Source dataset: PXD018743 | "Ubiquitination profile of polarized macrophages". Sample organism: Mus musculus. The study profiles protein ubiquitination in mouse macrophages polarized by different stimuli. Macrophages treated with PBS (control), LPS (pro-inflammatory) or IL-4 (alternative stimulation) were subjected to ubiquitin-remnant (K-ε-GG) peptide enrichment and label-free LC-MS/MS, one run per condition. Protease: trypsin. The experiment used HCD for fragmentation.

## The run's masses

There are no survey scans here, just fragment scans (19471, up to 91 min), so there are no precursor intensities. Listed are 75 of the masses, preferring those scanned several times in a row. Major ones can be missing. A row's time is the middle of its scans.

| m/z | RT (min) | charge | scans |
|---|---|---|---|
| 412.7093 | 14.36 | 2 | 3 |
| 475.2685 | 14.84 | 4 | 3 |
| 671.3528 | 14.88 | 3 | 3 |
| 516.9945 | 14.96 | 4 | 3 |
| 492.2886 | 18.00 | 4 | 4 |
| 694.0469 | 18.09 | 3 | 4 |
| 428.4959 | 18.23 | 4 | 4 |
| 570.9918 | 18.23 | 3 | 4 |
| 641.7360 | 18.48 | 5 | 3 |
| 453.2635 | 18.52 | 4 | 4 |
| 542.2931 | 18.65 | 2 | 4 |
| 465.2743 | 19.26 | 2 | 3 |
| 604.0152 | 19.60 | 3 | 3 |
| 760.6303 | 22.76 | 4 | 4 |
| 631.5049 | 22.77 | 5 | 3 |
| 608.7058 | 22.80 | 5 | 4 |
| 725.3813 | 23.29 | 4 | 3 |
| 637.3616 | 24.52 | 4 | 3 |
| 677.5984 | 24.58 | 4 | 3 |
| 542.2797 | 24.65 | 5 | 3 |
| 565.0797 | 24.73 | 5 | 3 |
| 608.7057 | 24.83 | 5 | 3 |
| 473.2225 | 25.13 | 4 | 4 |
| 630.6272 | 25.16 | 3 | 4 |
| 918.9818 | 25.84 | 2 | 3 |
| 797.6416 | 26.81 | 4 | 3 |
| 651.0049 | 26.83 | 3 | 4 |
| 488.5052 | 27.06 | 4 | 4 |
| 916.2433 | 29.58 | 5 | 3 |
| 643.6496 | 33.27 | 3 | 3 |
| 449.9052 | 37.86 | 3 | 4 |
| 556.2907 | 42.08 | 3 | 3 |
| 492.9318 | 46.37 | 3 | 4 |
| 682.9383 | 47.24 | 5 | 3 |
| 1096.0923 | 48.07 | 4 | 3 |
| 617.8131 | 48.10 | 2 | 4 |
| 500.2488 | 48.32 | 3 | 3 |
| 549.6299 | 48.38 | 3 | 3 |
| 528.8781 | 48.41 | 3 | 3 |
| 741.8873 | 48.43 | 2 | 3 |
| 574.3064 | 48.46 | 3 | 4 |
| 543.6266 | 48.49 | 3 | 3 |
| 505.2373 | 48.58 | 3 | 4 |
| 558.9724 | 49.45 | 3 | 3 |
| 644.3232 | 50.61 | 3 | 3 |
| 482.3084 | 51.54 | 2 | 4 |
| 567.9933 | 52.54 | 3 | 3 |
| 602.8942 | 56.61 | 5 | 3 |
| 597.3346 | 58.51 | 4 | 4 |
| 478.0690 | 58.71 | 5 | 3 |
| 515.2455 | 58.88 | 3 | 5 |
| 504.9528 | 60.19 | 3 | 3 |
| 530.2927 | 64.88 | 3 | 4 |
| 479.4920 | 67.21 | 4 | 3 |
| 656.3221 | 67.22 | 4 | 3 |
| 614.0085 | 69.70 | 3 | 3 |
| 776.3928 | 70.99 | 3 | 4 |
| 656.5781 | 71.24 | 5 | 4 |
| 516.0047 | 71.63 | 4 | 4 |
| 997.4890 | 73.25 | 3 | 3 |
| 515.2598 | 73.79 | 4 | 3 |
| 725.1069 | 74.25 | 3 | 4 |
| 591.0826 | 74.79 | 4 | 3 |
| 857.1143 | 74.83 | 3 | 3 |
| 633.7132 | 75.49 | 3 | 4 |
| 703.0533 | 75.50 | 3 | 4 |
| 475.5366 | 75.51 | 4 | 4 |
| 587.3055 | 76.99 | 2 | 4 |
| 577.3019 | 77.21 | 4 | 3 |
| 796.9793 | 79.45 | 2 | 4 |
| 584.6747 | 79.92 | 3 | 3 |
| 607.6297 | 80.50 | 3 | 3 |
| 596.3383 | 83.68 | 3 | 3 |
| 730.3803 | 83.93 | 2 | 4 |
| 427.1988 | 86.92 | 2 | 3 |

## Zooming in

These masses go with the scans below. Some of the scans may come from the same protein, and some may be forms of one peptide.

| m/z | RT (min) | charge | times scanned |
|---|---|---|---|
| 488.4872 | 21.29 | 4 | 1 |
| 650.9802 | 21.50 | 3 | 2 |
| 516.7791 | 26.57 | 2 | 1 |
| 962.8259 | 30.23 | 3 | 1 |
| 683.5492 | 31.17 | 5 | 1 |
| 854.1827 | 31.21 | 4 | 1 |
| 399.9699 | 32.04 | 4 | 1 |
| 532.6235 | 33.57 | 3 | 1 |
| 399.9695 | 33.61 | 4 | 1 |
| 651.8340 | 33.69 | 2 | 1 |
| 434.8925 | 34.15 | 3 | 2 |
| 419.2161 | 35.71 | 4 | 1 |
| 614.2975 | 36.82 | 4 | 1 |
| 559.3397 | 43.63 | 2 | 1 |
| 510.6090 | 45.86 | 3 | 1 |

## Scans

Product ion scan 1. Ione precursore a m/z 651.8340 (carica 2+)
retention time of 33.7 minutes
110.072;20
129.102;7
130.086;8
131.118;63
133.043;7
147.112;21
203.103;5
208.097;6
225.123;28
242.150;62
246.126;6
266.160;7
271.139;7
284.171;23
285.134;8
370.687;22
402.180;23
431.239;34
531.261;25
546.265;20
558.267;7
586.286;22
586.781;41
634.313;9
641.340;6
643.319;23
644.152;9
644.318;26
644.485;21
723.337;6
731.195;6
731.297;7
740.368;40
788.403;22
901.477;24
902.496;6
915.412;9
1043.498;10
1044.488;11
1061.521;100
Candidates:
  LQC[+57.0215]LK[+114.0429]DFHK | 99%
Source protein: Sodium- and chloride-dependent taurine transporter (Slc6a6, O35316)
Peak labels:
m/z 110.072: H immonium
m/z 129.102: y1-18
m/z 130.086: y1-17
m/z 133.043: C(cam) immonium
m/z 147.112: y1
m/z 225.123: b2-17
m/z 242.150: b2
m/z 266.160: y2-18
m/z 284.171: y2
m/z 285.134: int. FH
m/z 370.687: b5-17(2+)
m/z 402.180: b3
m/z 431.239: y3
m/z 531.261: y7(2+)
m/z 546.265: y4
m/z 586.286: y8-18(2+)
m/z 586.781: y8-17(2+)
m/z 643.319: p-17(2+)
m/z 644.318: int. QC[+57.0215]LK[+114.0429]
m/z 740.368: b5-17
m/z 788.403: y5
m/z 1043.498: y7-18
m/z 1044.488: y7-17
m/z 1061.521: y7

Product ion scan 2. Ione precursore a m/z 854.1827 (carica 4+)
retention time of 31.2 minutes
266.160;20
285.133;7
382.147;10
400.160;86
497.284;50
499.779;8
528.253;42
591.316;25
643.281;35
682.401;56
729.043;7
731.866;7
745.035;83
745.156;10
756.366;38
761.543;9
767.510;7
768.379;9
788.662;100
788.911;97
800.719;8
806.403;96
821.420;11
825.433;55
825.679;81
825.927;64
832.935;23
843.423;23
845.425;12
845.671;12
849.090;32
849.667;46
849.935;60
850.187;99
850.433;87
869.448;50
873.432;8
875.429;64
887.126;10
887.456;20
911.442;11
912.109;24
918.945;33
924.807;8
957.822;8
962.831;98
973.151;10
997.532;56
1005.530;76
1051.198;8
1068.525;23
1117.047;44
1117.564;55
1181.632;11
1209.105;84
Candidates:
  DFHKDILKPSPGK[+114.0429]SPGTRPEDEADGKPPQR | 90%
Source protein: Sodium- and chloride-dependent taurine transporter (Slc6a6, O35316)
Peak labels:
m/z 266.160: int. HK
m/z 285.133: int. FH
m/z 382.147: b3-18
m/z 400.160: b3
m/z 497.284: y4
m/z 528.253: b4
m/z 591.316: b10(2+)
m/z 643.281: b5
m/z 682.401: y6
m/z 745.035: y20(3+)
m/z 756.366: b6
m/z 788.662: y28(4+)
m/z 788.911: y28(4+) M+1
m/z 806.403: b21(3+)
m/z 832.935: b14(2+)
m/z 849.090: y23(3+)
m/z 849.667: p-18(4+)
m/z 849.935: p-17(4+)
m/z 850.187: p-17(4+) M+1
m/z 850.433: p-17(4+) M+2
m/z 869.448: b7
m/z 875.429: y16(2+)
m/z 911.442: b24(3+)
m/z 918.945: y17(2+)
m/z 962.831: y26(3+)
m/z 973.151: b26(3+)
m/z 997.532: b8
m/z 1005.530: y27(3+)
m/z 1051.198: y28(3+)
m/z 1068.525: y19(2+)
m/z 1117.047: y20(2+)
m/z 1181.632: b10
m/z 1209.105: b21(2+)

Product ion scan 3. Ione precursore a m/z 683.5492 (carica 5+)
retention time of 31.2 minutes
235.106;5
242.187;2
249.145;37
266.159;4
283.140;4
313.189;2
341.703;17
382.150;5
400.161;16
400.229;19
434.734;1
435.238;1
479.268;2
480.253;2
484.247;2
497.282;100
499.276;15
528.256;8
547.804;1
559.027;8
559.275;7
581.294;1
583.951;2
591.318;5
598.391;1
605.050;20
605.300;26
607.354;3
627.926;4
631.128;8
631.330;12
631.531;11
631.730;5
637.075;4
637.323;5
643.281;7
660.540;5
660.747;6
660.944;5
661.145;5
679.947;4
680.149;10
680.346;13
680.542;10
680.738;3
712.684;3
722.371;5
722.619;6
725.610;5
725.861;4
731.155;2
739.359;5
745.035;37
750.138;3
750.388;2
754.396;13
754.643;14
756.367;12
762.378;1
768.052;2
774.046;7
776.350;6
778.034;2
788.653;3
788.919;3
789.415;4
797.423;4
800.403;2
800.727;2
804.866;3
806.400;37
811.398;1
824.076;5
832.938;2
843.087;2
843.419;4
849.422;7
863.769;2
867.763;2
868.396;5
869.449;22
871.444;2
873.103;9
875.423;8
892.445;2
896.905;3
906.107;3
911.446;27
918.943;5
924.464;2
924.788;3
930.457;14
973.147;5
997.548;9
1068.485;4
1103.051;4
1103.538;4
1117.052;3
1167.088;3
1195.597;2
The same neutral mass as scan 2, at another charge and at about the same time. The peaks in common include that scan's b14(2+), b24(3+), b26(3+), y4, y16(2+), y17(2+), y20(2+) and y20(3+).
Candidates:
  DFHKDILKPSPGK[+114.0429]SPGTRPEDEADGKPPQR | 99%
Source protein: Sodium- and chloride-dependent taurine transporter (Slc6a6, O35316)
Peak labels:
m/z 235.106: a2
m/z 242.187: int. LK
m/z 249.145: y4(2+)
m/z 266.159: int. HK
m/z 313.189: y5(2+)
m/z 341.703: y6(2+)
m/z 382.150: b3-18
m/z 400.161: b3
m/z 400.229: y3
m/z 434.734: y8(2+)
m/z 435.238: y8(2+) M+1
m/z 479.268: y4-18
m/z 480.253: y4-17
m/z 484.247: int. SPGK[+114.0429]
m/z 497.282: y4
m/z 499.276: b8(2+)
m/z 528.256: b4
m/z 547.804: b9(2+)
m/z 583.951: y16(3+)
m/z 591.318: b10(2+)
m/z 631.128: y28(5+)
m/z 631.330: b11-17(2+)
m/z 643.281: b5
m/z 660.540: y29(5+)
m/z 679.947: p-18(5+)
m/z 680.149: p-17(5+)
m/z 680.346: p-17(5+) M+1
m/z 680.542: p-17(5+) M+2
m/z 680.738: p-17(5+) M+3
m/z 712.684: y19(3+)
m/z 739.359: y13-17(2+)
m/z 745.035: y20(3+)
m/z 756.367: b6
m/z 774.046: y21(3+)
m/z 797.423: y7
m/z 832.938: b14(2+)
m/z 849.422: b22(3+)
m/z 869.449: b7
m/z 873.103: b23(3+)
m/z 875.423: y16(2+)
m/z 911.446: b24(3+)
m/z 918.943: y17(2+)
m/z 930.457: b25(3+)
m/z 973.147: b26(3+)
m/z 997.548: b8
m/z 1117.052: y20(2+)

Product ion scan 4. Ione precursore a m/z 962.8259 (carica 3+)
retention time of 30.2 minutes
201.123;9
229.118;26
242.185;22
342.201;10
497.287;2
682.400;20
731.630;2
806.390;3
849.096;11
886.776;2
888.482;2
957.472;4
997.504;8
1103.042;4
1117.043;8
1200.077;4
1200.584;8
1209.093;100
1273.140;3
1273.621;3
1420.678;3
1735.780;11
Compared with scan 2, this peptide measures about 527.25 Da lighter. Recurring here: scan 2's y4, y6, y20(2+) and y23(3+). Moved by the same mass: scan 2's b6 to 229.118 (b2 here), b7 to 342.201 (b3 here).
Candidates:
  DILKPSPGK[+114.0429]SPGTRPEDEADGKPPQR | 90%
Source protein: Sodium- and chloride-dependent taurine transporter (Slc6a6, O35316)
Peak labels:
m/z 201.123: a2
m/z 229.118: b2
m/z 242.185: int. LK
m/z 342.201: b3
m/z 497.287: y4
m/z 682.400: y6
m/z 849.096: y23(3+)
m/z 997.504: y9
m/z 1103.042: b20(2+)
m/z 1117.043: y20(2+)
m/z 1200.077: y22-18(2+)
m/z 1200.584: y22-17(2+)
m/z 1209.093: y22(2+)
m/z 1273.140: y23(2+)

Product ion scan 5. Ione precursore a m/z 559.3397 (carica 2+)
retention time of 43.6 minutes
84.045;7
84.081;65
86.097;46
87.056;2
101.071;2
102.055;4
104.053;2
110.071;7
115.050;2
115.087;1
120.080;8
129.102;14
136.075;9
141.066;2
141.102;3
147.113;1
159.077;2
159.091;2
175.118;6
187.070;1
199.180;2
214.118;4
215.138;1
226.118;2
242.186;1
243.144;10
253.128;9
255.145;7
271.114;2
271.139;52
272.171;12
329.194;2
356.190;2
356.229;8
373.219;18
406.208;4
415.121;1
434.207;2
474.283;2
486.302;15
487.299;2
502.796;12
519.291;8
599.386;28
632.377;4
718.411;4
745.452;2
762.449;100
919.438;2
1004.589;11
Candidates:
  IK[+114.0429]YLITPR | 99%
Source protein: Sodium- and chloride-dependent taurine transporter (Slc6a6, O35316)
Peak labels:
m/z 86.097: L/I immonium
m/z 136.075: Y immonium
m/z 175.118: y1
m/z 215.138: int. IT
m/z 255.145: y2-17
m/z 272.171: y2
m/z 356.190: y3-17
m/z 356.229: b2
m/z 373.219: y3
m/z 406.208: int. K[+114.0429]Y
m/z 486.302: y4
m/z 502.796: y7(2+)
m/z 519.291: b3
m/z 599.386: y5
m/z 632.377: b4
m/z 745.452: b5
m/z 762.449: y6
m/z 1004.589: y7

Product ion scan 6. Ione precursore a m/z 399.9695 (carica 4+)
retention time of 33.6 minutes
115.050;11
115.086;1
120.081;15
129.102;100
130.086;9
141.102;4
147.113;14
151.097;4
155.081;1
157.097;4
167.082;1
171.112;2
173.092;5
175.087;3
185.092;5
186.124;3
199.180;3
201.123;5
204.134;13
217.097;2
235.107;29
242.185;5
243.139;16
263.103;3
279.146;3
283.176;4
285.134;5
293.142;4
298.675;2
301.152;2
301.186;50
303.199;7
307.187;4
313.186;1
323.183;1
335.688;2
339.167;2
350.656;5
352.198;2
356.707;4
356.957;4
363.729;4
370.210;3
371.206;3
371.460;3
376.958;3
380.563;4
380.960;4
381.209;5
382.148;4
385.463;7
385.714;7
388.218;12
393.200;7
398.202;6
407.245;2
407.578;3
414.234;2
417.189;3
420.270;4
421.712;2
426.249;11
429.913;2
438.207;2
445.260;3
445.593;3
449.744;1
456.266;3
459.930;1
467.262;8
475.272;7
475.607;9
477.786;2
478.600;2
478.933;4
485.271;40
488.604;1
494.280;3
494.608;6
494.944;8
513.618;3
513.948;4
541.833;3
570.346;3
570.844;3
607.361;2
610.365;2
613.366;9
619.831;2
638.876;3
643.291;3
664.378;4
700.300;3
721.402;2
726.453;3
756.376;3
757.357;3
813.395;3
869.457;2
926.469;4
Candidates:
  DFHK[+114.0429]DILKPSPGK isolated at M+1 | 99%
Source protein: Sodium- and chloride-dependent taurine transporter (Slc6a6, O35316)
Peak labels:
m/z 120.081: F immonium
m/z 129.102: y1-18
m/z 130.086: y1-17
m/z 147.113: y1
m/z 151.097: y3(2+)
m/z 155.081: int. PG
m/z 157.097: int. PS-28
m/z 167.082: int. PS-18
m/z 185.092: int. PS
m/z 186.124: y2-18
m/z 204.134: y2
m/z 235.107: a2
m/z 242.185: int. LK
m/z 243.139: y5(2+)
m/z 263.103: b2
m/z 283.176: y3-18
m/z 285.134: int. FH
m/z 298.675: y6-17(2+)
m/z 301.186: y3
m/z 307.187: y6(2+)
m/z 313.186: int. KPS
m/z 339.167: int. PSPG
m/z 363.729: y7(2+)
m/z 370.210: y4-18
m/z 382.148: b3-18
m/z 388.218: y4
m/z 420.270: y8(2+)
m/z 445.260: y11(3+)
m/z 445.593: y11(3+) M+1
m/z 467.262: y5-18
m/z 477.786: y9(2+)
m/z 485.271: y5
m/z 494.280: y12(3+)
m/z 613.366: y6
m/z 726.453: y7

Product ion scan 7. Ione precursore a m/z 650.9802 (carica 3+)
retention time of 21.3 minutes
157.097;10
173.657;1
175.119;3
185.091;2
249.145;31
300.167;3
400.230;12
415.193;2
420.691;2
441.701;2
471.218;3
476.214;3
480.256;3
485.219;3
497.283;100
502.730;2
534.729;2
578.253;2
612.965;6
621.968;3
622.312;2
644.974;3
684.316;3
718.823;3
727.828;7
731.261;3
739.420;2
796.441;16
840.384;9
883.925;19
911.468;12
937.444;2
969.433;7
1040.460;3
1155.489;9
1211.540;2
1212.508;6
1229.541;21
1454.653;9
Against scan 3, this peptide measures about 1462.79 Da lighter. Recurring here: that scan's y3, y4 and y4(2+).
Candidates:
  SPGTRPEDEADGK[+114.0429]PPQR | 99%
Source protein: Sodium- and chloride-dependent taurine transporter (Slc6a6, O35316)
Peak labels:
m/z 157.097: a2
m/z 175.119: y1
m/z 185.091: b2
m/z 249.145: y4(2+)
m/z 300.167: int. GK[+114.0429]
m/z 400.230: y3
m/z 415.193: int. DGK[+114.0429]
m/z 420.691: b8(2+)
m/z 476.214: b9-18(2+)
m/z 480.256: y4-17
m/z 485.219: b9(2+)
m/z 497.283: y4
m/z 578.253: b11(2+)
m/z 621.968: y16(3+)
m/z 644.974: p-18(3+)
m/z 718.823: b13-18(2+)
m/z 727.828: b13(2+)
m/z 739.420: y5
m/z 796.441: y6
m/z 840.384: b8
m/z 883.925: y15(2+)
m/z 911.468: y7
m/z 969.433: b9
m/z 1040.460: b10
m/z 1155.489: b11
m/z 1212.508: b12
m/z 1454.653: b13

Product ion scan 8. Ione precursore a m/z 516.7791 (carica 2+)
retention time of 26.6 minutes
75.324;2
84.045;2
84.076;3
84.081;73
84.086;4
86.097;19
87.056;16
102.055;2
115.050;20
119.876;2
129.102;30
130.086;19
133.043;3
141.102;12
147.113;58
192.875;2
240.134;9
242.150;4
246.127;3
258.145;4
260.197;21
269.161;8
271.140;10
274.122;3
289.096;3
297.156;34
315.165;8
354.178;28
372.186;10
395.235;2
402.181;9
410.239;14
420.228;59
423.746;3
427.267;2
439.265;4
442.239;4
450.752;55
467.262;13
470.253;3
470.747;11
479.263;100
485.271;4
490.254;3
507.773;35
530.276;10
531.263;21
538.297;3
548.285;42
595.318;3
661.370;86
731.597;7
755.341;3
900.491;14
Candidates:
  EK[+114.0429]LQC[+57.0215]LK | 99%
Source protein: Sodium- and chloride-dependent taurine transporter (Slc6a6, O35316)
Peak labels:
m/z 84.045: E-18 immonium
m/z 84.081: K-17 immonium
m/z 86.097: L/I immonium
m/z 102.055: a1
m/z 129.102: y1-18
m/z 130.086: y1-17
m/z 133.043: C(cam) immonium
m/z 147.113: y1
m/z 242.150: int. LQ
m/z 246.127: int. C[+57.0215]L-28
m/z 260.197: y2
m/z 274.122: int. C[+57.0215]L
m/z 289.096: int. QC[+57.0215]
m/z 354.178: b2-18
m/z 372.186: b2
m/z 402.181: int. LQC[+57.0215]
m/z 420.228: y3
m/z 467.262: b3-18
m/z 485.271: b3
m/z 507.773: p-18(2+)
m/z 530.276: y4-18
m/z 531.263: y4-17
m/z 548.285: y4
m/z 595.318: b4-18
m/z 661.370: y5

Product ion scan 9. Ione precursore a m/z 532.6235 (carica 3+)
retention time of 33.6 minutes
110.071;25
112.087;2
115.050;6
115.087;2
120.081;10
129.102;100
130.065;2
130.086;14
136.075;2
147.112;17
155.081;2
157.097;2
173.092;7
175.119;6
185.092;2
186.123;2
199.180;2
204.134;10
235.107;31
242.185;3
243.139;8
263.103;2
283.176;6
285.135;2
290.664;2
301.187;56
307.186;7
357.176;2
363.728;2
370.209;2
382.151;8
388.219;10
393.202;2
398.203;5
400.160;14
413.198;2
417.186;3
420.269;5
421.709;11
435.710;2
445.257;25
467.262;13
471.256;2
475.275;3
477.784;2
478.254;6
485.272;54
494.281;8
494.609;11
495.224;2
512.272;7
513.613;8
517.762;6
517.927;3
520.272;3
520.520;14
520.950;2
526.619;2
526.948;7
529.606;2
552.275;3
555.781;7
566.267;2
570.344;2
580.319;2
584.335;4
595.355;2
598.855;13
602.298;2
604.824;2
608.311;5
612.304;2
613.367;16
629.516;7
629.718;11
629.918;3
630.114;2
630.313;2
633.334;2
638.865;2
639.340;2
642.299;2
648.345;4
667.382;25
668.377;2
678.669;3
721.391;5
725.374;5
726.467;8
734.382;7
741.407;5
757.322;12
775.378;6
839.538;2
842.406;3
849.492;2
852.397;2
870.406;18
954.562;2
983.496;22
Candidates:
  DFHK[+114.0429]DILKPSPGK | 99%
Source protein: Sodium- and chloride-dependent taurine transporter (Slc6a6, O35316)
Peak labels:
m/z 110.071: H immonium
m/z 120.081: F immonium
m/z 129.102: y1-18
m/z 130.086: y1-17
m/z 147.112: y1
m/z 155.081: int. PG
m/z 157.097: int. PS-28
m/z 185.092: int. PS
m/z 186.123: y2-18
m/z 204.134: y2
m/z 235.107: a2
m/z 242.185: int. LK
m/z 243.139: y5(2+)
m/z 263.103: b2
m/z 283.176: y3-18
m/z 285.135: int. FH
m/z 301.187: y3
m/z 307.186: y6(2+)
m/z 363.728: y7(2+)
m/z 370.209: y4-18
m/z 382.151: b3-18
m/z 388.219: y4
m/z 400.160: b3
m/z 420.269: y8(2+)
m/z 435.710: b6(2+)
m/z 445.257: y11(3+)
m/z 467.262: y5-18
m/z 471.256: int. K[+114.0429]DI
m/z 477.784: y9(2+)
m/z 485.272: y5
m/z 494.281: y12(3+)
m/z 526.619: p-18(3+)
m/z 526.948: p-17(3+)
m/z 584.335: int. K[+114.0429]DIL
m/z 595.355: y6-18
m/z 598.855: y10(2+)
m/z 604.824: b9(2+)
m/z 608.311: int. HK[+114.0429]DI
m/z 613.367: y6
m/z 639.340: b10-18(2+)
m/z 642.299: b4
m/z 648.345: b10(2+)
m/z 667.382: y11(2+)
m/z 725.374: b12(2+)
m/z 757.322: b5
m/z 839.538: y8
m/z 852.397: b6-18
m/z 870.406: b6
m/z 954.562: y9
m/z 983.496: b7

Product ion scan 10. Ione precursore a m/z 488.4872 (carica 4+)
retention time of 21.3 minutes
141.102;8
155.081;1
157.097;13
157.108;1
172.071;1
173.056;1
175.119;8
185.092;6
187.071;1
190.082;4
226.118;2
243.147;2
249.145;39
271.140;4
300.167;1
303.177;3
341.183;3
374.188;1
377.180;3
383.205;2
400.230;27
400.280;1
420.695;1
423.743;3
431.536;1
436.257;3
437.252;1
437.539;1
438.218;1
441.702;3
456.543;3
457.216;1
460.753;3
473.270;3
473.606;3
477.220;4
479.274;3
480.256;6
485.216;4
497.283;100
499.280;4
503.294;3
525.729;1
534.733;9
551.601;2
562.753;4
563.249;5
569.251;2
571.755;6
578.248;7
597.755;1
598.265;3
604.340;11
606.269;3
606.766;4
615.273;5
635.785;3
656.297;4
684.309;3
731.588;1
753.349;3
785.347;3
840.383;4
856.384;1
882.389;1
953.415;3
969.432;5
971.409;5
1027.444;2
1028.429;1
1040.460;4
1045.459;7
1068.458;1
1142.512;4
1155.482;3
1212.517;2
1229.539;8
Same neutral mass as scan 7, at another charge and at about the same time. Shared peaks include that scan's b10, b11, b11(2+), b12, y1, y3, y4 and y4(2+).
Candidates:
  SPGTRPEDEADGK[+114.0429]PPQR | 99%
Source protein: Sodium- and chloride-dependent taurine transporter (Slc6a6, O35316)
Peak labels:
m/z 155.081: int. PG
m/z 157.097: a2
m/z 157.108: y1-18
m/z 173.056: int. DG
m/z 175.119: y1
m/z 185.092: b2
m/z 187.071: int. AD
m/z 226.118: int. PQ
m/z 249.145: y4(2+)
m/z 300.167: int. GK[+114.0429]
m/z 303.177: y2
m/z 383.205: y3-17
m/z 400.230: y3
m/z 420.695: b8(2+)
m/z 437.252: int. K[+114.0429]PP
m/z 479.274: y4-18
m/z 480.256: y4-17
m/z 485.216: b9(2+)
m/z 497.283: y4
m/z 578.248: b11(2+)
m/z 597.755: b12-18(2+)
m/z 840.383: b8
m/z 969.432: b9
m/z 1040.460: b10
m/z 1155.482: b11
m/z 1212.517: b12

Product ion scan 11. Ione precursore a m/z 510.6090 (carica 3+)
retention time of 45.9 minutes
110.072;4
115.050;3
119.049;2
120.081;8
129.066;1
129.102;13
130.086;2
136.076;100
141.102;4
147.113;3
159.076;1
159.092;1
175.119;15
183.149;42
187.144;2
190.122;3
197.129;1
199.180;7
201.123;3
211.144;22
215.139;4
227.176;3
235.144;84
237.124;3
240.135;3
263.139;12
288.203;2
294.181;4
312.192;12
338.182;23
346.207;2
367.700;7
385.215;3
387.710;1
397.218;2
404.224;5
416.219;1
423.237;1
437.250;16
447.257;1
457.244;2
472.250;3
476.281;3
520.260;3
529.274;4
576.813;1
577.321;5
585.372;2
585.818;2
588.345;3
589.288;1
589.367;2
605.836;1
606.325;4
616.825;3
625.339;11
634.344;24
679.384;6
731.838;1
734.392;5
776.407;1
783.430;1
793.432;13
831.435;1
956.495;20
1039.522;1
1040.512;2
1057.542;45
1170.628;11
Candidates:
  YVPLTYNK[+114.0429]VYR | 99%
Source protein: Sodium- and chloride-dependent taurine transporter (Slc6a6, O35316)
Peak labels:
m/z 136.076: Y immonium
m/z 175.119: y1
m/z 183.149: int. PL-28
m/z 187.144: int. LT-28
m/z 197.129: int. VP
m/z 211.144: int. PL
m/z 215.139: int. LT
m/z 235.144: a2
m/z 263.139: b2
m/z 294.181: int. PLT-18
m/z 312.192: int. PLT
m/z 338.182: y2
m/z 397.218: y5(2+)
m/z 437.250: y3
m/z 529.274: y7(2+)
m/z 576.813: y8-18(2+)
m/z 585.818: y8(2+)
m/z 625.339: y9-18(2+)
m/z 634.344: y9(2+)
m/z 679.384: y4
m/z 776.407: y5-17
m/z 793.432: y5
m/z 831.435: int. PLTYNK[+114.0429]
m/z 956.495: y6
m/z 1039.522: y7-18
m/z 1040.512: y7-17
m/z 1057.542: y7
m/z 1170.628: y8

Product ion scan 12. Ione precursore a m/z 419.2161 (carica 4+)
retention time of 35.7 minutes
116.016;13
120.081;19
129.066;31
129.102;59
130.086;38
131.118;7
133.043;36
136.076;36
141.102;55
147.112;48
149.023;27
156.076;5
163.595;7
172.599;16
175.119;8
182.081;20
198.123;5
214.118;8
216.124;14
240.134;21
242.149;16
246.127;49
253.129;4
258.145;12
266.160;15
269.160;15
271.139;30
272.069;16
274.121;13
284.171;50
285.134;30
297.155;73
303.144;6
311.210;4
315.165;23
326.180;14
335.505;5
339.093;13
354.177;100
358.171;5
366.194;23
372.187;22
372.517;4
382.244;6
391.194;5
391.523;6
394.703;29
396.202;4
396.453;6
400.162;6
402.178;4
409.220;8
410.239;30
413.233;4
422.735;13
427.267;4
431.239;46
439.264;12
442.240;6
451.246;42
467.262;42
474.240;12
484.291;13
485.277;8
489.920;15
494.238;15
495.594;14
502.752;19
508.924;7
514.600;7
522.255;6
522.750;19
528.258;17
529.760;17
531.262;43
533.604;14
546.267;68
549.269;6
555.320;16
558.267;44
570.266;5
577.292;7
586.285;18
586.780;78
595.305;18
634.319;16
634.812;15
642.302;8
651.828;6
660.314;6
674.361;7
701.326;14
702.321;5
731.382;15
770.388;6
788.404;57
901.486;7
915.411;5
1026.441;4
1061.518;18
Compared with scan 1, this peptide measures about 371.18 Da heavier. The peaks in common include scan 1's y1, y2, y3, y4, y5, y7 and y7(2+).
Candidates:
  EK[+114.0429]LQC[+57.0215]LK[+114.0429]DFHK | 90%
Source protein: Sodium- and chloride-dependent taurine transporter (Slc6a6, O35316)
Peak labels:
m/z 120.081: F immonium
m/z 129.102: y1-18
m/z 130.086: y1-17
m/z 133.043: C(cam) immonium
m/z 147.112: y1
m/z 216.124: y3(2+)
m/z 242.149: int. LQ
m/z 246.127: int. C[+57.0215]L-28
m/z 266.160: y2-18
m/z 274.121: int. C[+57.0215]L
m/z 284.171: y2
m/z 285.134: int. FH
m/z 354.177: b2-18
m/z 358.171: int. K[+114.0429]D
m/z 372.187: b2
m/z 394.703: y5(2+)
m/z 400.162: int. DFH
m/z 402.178: int. LQC[+57.0215]
m/z 431.239: y3
m/z 442.240: y6-18(2+)
m/z 451.246: y6(2+)
m/z 467.262: b3-18
m/z 522.255: y7-18(2+)
m/z 522.750: y7-17(2+)
m/z 528.258: y4-18
m/z 531.262: y7(2+)
m/z 546.267: y4
m/z 586.285: y8-18(2+)
m/z 586.780: y8-17(2+)
m/z 642.302: int. K[+114.0429]DFH
m/z 651.828: y9(2+)
m/z 770.388: y5-18
m/z 788.404: y5
m/z 901.486: y6
m/z 1061.518: y7

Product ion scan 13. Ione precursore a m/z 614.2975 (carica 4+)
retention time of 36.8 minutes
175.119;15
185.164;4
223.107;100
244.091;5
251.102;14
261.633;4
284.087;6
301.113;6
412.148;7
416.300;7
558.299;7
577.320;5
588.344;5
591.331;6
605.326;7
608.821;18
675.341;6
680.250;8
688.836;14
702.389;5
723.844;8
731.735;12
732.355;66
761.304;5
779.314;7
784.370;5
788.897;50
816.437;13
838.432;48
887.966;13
Candidates:
  SYEGDQVVISC[+57.0215]TGK[+114.0429]NNGDIKR | 98%
Source protein: Fc receptor-like S, scavenger receptor (Fcrl2, Q91YK7)
Peak labels:
m/z 175.119: y1
m/z 223.107: a2
m/z 244.091: int. DQ
m/z 251.102: b2
m/z 301.113: int. GDQ
m/z 416.300: y3
m/z 558.299: y9(2+)
m/z 588.344: y5
m/z 608.821: y10(2+)
m/z 680.250: b6
m/z 688.836: y11(2+)
m/z 702.389: y6
m/z 723.844: y12-17(2+)
m/z 732.355: y12(2+)
m/z 761.304: b7-18
m/z 779.314: b7
m/z 788.897: y13(2+)
m/z 816.437: y7
m/z 838.432: y14(2+)
m/z 887.966: y15(2+)

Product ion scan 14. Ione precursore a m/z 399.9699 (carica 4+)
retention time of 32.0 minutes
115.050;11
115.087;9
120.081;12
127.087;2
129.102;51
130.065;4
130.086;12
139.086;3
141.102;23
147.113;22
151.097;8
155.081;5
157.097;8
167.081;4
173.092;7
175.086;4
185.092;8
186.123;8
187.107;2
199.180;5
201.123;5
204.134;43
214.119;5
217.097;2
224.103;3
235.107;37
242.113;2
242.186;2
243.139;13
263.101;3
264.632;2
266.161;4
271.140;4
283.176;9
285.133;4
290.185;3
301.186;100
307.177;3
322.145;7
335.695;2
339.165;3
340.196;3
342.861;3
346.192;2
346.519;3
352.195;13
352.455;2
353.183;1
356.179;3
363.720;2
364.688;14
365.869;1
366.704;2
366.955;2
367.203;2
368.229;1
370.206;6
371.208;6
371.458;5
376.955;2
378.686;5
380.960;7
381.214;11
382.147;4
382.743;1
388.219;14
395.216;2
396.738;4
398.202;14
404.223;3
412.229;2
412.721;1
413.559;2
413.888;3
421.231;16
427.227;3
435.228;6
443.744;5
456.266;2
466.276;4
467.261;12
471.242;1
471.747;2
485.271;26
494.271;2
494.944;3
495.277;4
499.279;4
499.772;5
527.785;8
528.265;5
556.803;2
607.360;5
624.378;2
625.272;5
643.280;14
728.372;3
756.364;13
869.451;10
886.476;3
Candidates:
  DFHKDILK[+114.0429]PSPGK isolated at M+1 | 99%
Source protein: Sodium- and chloride-dependent taurine transporter (Slc6a6, O35316)
Peak labels:
m/z 120.081: F immonium
m/z 127.087: int. PG-28
m/z 129.102: y1-18
m/z 130.086: y1-17
m/z 147.113: y1
m/z 151.097: y3(2+)
m/z 155.081: int. PG
m/z 157.097: int. PS-28
m/z 167.081: int. PS-18
m/z 185.092: int. PS
m/z 186.123: y2-18
m/z 187.107: y2-17
m/z 204.134: y2
m/z 224.103: int. SPG-18
m/z 235.107: a2
m/z 242.113: int. SPG
m/z 243.139: y5(2+)
m/z 263.101: b2
m/z 264.632: b4(2+)
m/z 266.161: int. HK
m/z 283.176: y3-18
m/z 285.133: int. FH
m/z 301.186: y3
m/z 322.145: b5(2+)
m/z 339.165: int. PSPG
m/z 340.196: int. K[+114.0429]P
m/z 370.206: y4-18
m/z 378.686: b6(2+)
m/z 382.147: b3-18
m/z 388.219: y4
m/z 395.216: p-18(4+)
m/z 427.227: int. K[+114.0429]PS
m/z 435.228: b7(2+)
m/z 467.261: y5-18
m/z 485.271: y5
m/z 494.271: int. HKDI
m/z 625.272: b5-18
m/z 643.280: b5
m/z 728.372: a6
m/z 756.364: b6
m/z 869.451: b7

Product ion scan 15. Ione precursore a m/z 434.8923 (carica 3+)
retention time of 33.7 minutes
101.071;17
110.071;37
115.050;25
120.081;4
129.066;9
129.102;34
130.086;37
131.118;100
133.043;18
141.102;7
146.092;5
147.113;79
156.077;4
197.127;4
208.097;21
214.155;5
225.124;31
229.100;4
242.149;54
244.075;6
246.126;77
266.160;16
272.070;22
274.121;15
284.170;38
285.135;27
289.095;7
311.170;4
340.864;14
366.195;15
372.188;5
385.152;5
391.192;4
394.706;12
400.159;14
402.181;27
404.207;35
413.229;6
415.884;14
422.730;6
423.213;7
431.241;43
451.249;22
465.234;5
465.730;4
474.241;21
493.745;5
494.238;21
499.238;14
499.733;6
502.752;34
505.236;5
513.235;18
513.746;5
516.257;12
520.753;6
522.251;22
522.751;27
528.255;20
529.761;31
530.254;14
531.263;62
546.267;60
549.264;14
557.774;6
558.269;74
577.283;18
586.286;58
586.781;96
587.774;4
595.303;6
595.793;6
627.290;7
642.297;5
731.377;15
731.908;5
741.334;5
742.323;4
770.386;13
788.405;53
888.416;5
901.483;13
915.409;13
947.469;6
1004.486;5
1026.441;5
The same neutral mass as scan 1, at another charge and at about the same time. Recurring here: that scan's b2, b3, y1, y2, y3, y4, y5 and y7(2+).
Candidates:
  LQC[+57.0215]LK[+114.0429]DFHK | 99%
Source protein: Sodium- and chloride-dependent taurine transporter (Slc6a6, O35316)
Peak labels:
m/z 101.071: Q immonium
m/z 110.071: H immonium
m/z 120.081: F immonium
m/z 129.102: y1-18
m/z 130.086: y1-17
m/z 133.043: C(cam) immonium
m/z 147.113: y1
m/z 214.155: a2
m/z 225.124: b2-17
m/z 242.149: b2
m/z 246.126: int. C[+57.0215]L-28
m/z 266.160: y2-18
m/z 274.121: int. C[+57.0215]L
m/z 284.170: y2
m/z 285.135: int. FH
m/z 289.095: int. QC[+57.0215]
m/z 385.152: b3-17
m/z 394.706: y5(2+)
m/z 400.159: int. DFH
m/z 402.181: b3
m/z 413.229: y3-18
m/z 431.241: y3
m/z 451.249: y6(2+)
m/z 516.257: int. C[+57.0215]LK[+114.0429]
m/z 522.751: y7-17(2+)
m/z 528.255: y4-18
m/z 531.263: y7(2+)
m/z 546.267: y4
m/z 586.286: y8-18(2+)
m/z 586.781: y8-17(2+)
m/z 642.297: int. K[+114.0429]DFH
m/z 788.405: y5
m/z 901.483: y6

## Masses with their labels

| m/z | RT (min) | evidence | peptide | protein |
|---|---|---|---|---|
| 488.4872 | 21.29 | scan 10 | SPGTRPEDEADGK[+114.0429]PPQR | Slc6a6 |
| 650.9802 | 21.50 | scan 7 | SPGTRPEDEADGK[+114.0429]PPQR | Slc6a6 |
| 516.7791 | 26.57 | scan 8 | EK[+114.0429]LQC[+57.0215]LK | Slc6a6 |
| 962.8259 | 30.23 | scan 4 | DILKPSPGK[+114.0429]SPGTRPEDEADGKPPQR | Slc6a6 |
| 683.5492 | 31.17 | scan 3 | DFHKDILKPSPGK[+114.0429]SPGTRPEDEADGKPPQR | Slc6a6 |
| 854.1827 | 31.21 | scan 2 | DFHKDILKPSPGK[+114.0429]SPGTRPEDEADGKPPQR | Slc6a6 |
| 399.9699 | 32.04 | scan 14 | DFHKDILK[+114.0429]PSPGK isolated at M+1 | Slc6a6 |
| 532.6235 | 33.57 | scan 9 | DFHK[+114.0429]DILKPSPGK | Slc6a6 |
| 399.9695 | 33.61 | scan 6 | DFHK[+114.0429]DILKPSPGK isolated at M+1 | Slc6a6 |
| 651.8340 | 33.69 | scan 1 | LQC[+57.0215]LK[+114.0429]DFHK | Slc6a6 |
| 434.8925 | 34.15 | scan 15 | LQC[+57.0215]LK[+114.0429]DFHK | Slc6a6 |
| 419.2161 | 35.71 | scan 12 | EK[+114.0429]LQC[+57.0215]LK[+114.0429]DFHK | Slc6a6 |
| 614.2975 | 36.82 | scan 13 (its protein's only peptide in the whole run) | SYEGDQVVISC[+57.0215]TGK[+114.0429]NNGDIKR | Fcrl2 (rests on one peptide) |
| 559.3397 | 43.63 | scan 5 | IK[+114.0429]YLITPR | Slc6a6 |
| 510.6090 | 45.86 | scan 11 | YVPLTYNK[+114.0429]VYR | Slc6a6 |

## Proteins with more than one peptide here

- Scans 1, 2, 3, 4, 5, 6, 7, 8, 9, 10, 11, 12, 14 and 15: 9 peptides of Sodium- and chloride-dependent taurine transporter (Slc6a6, O35316). These scans cover residues 5-41, 527-537 and 576-583 of its 621 residues.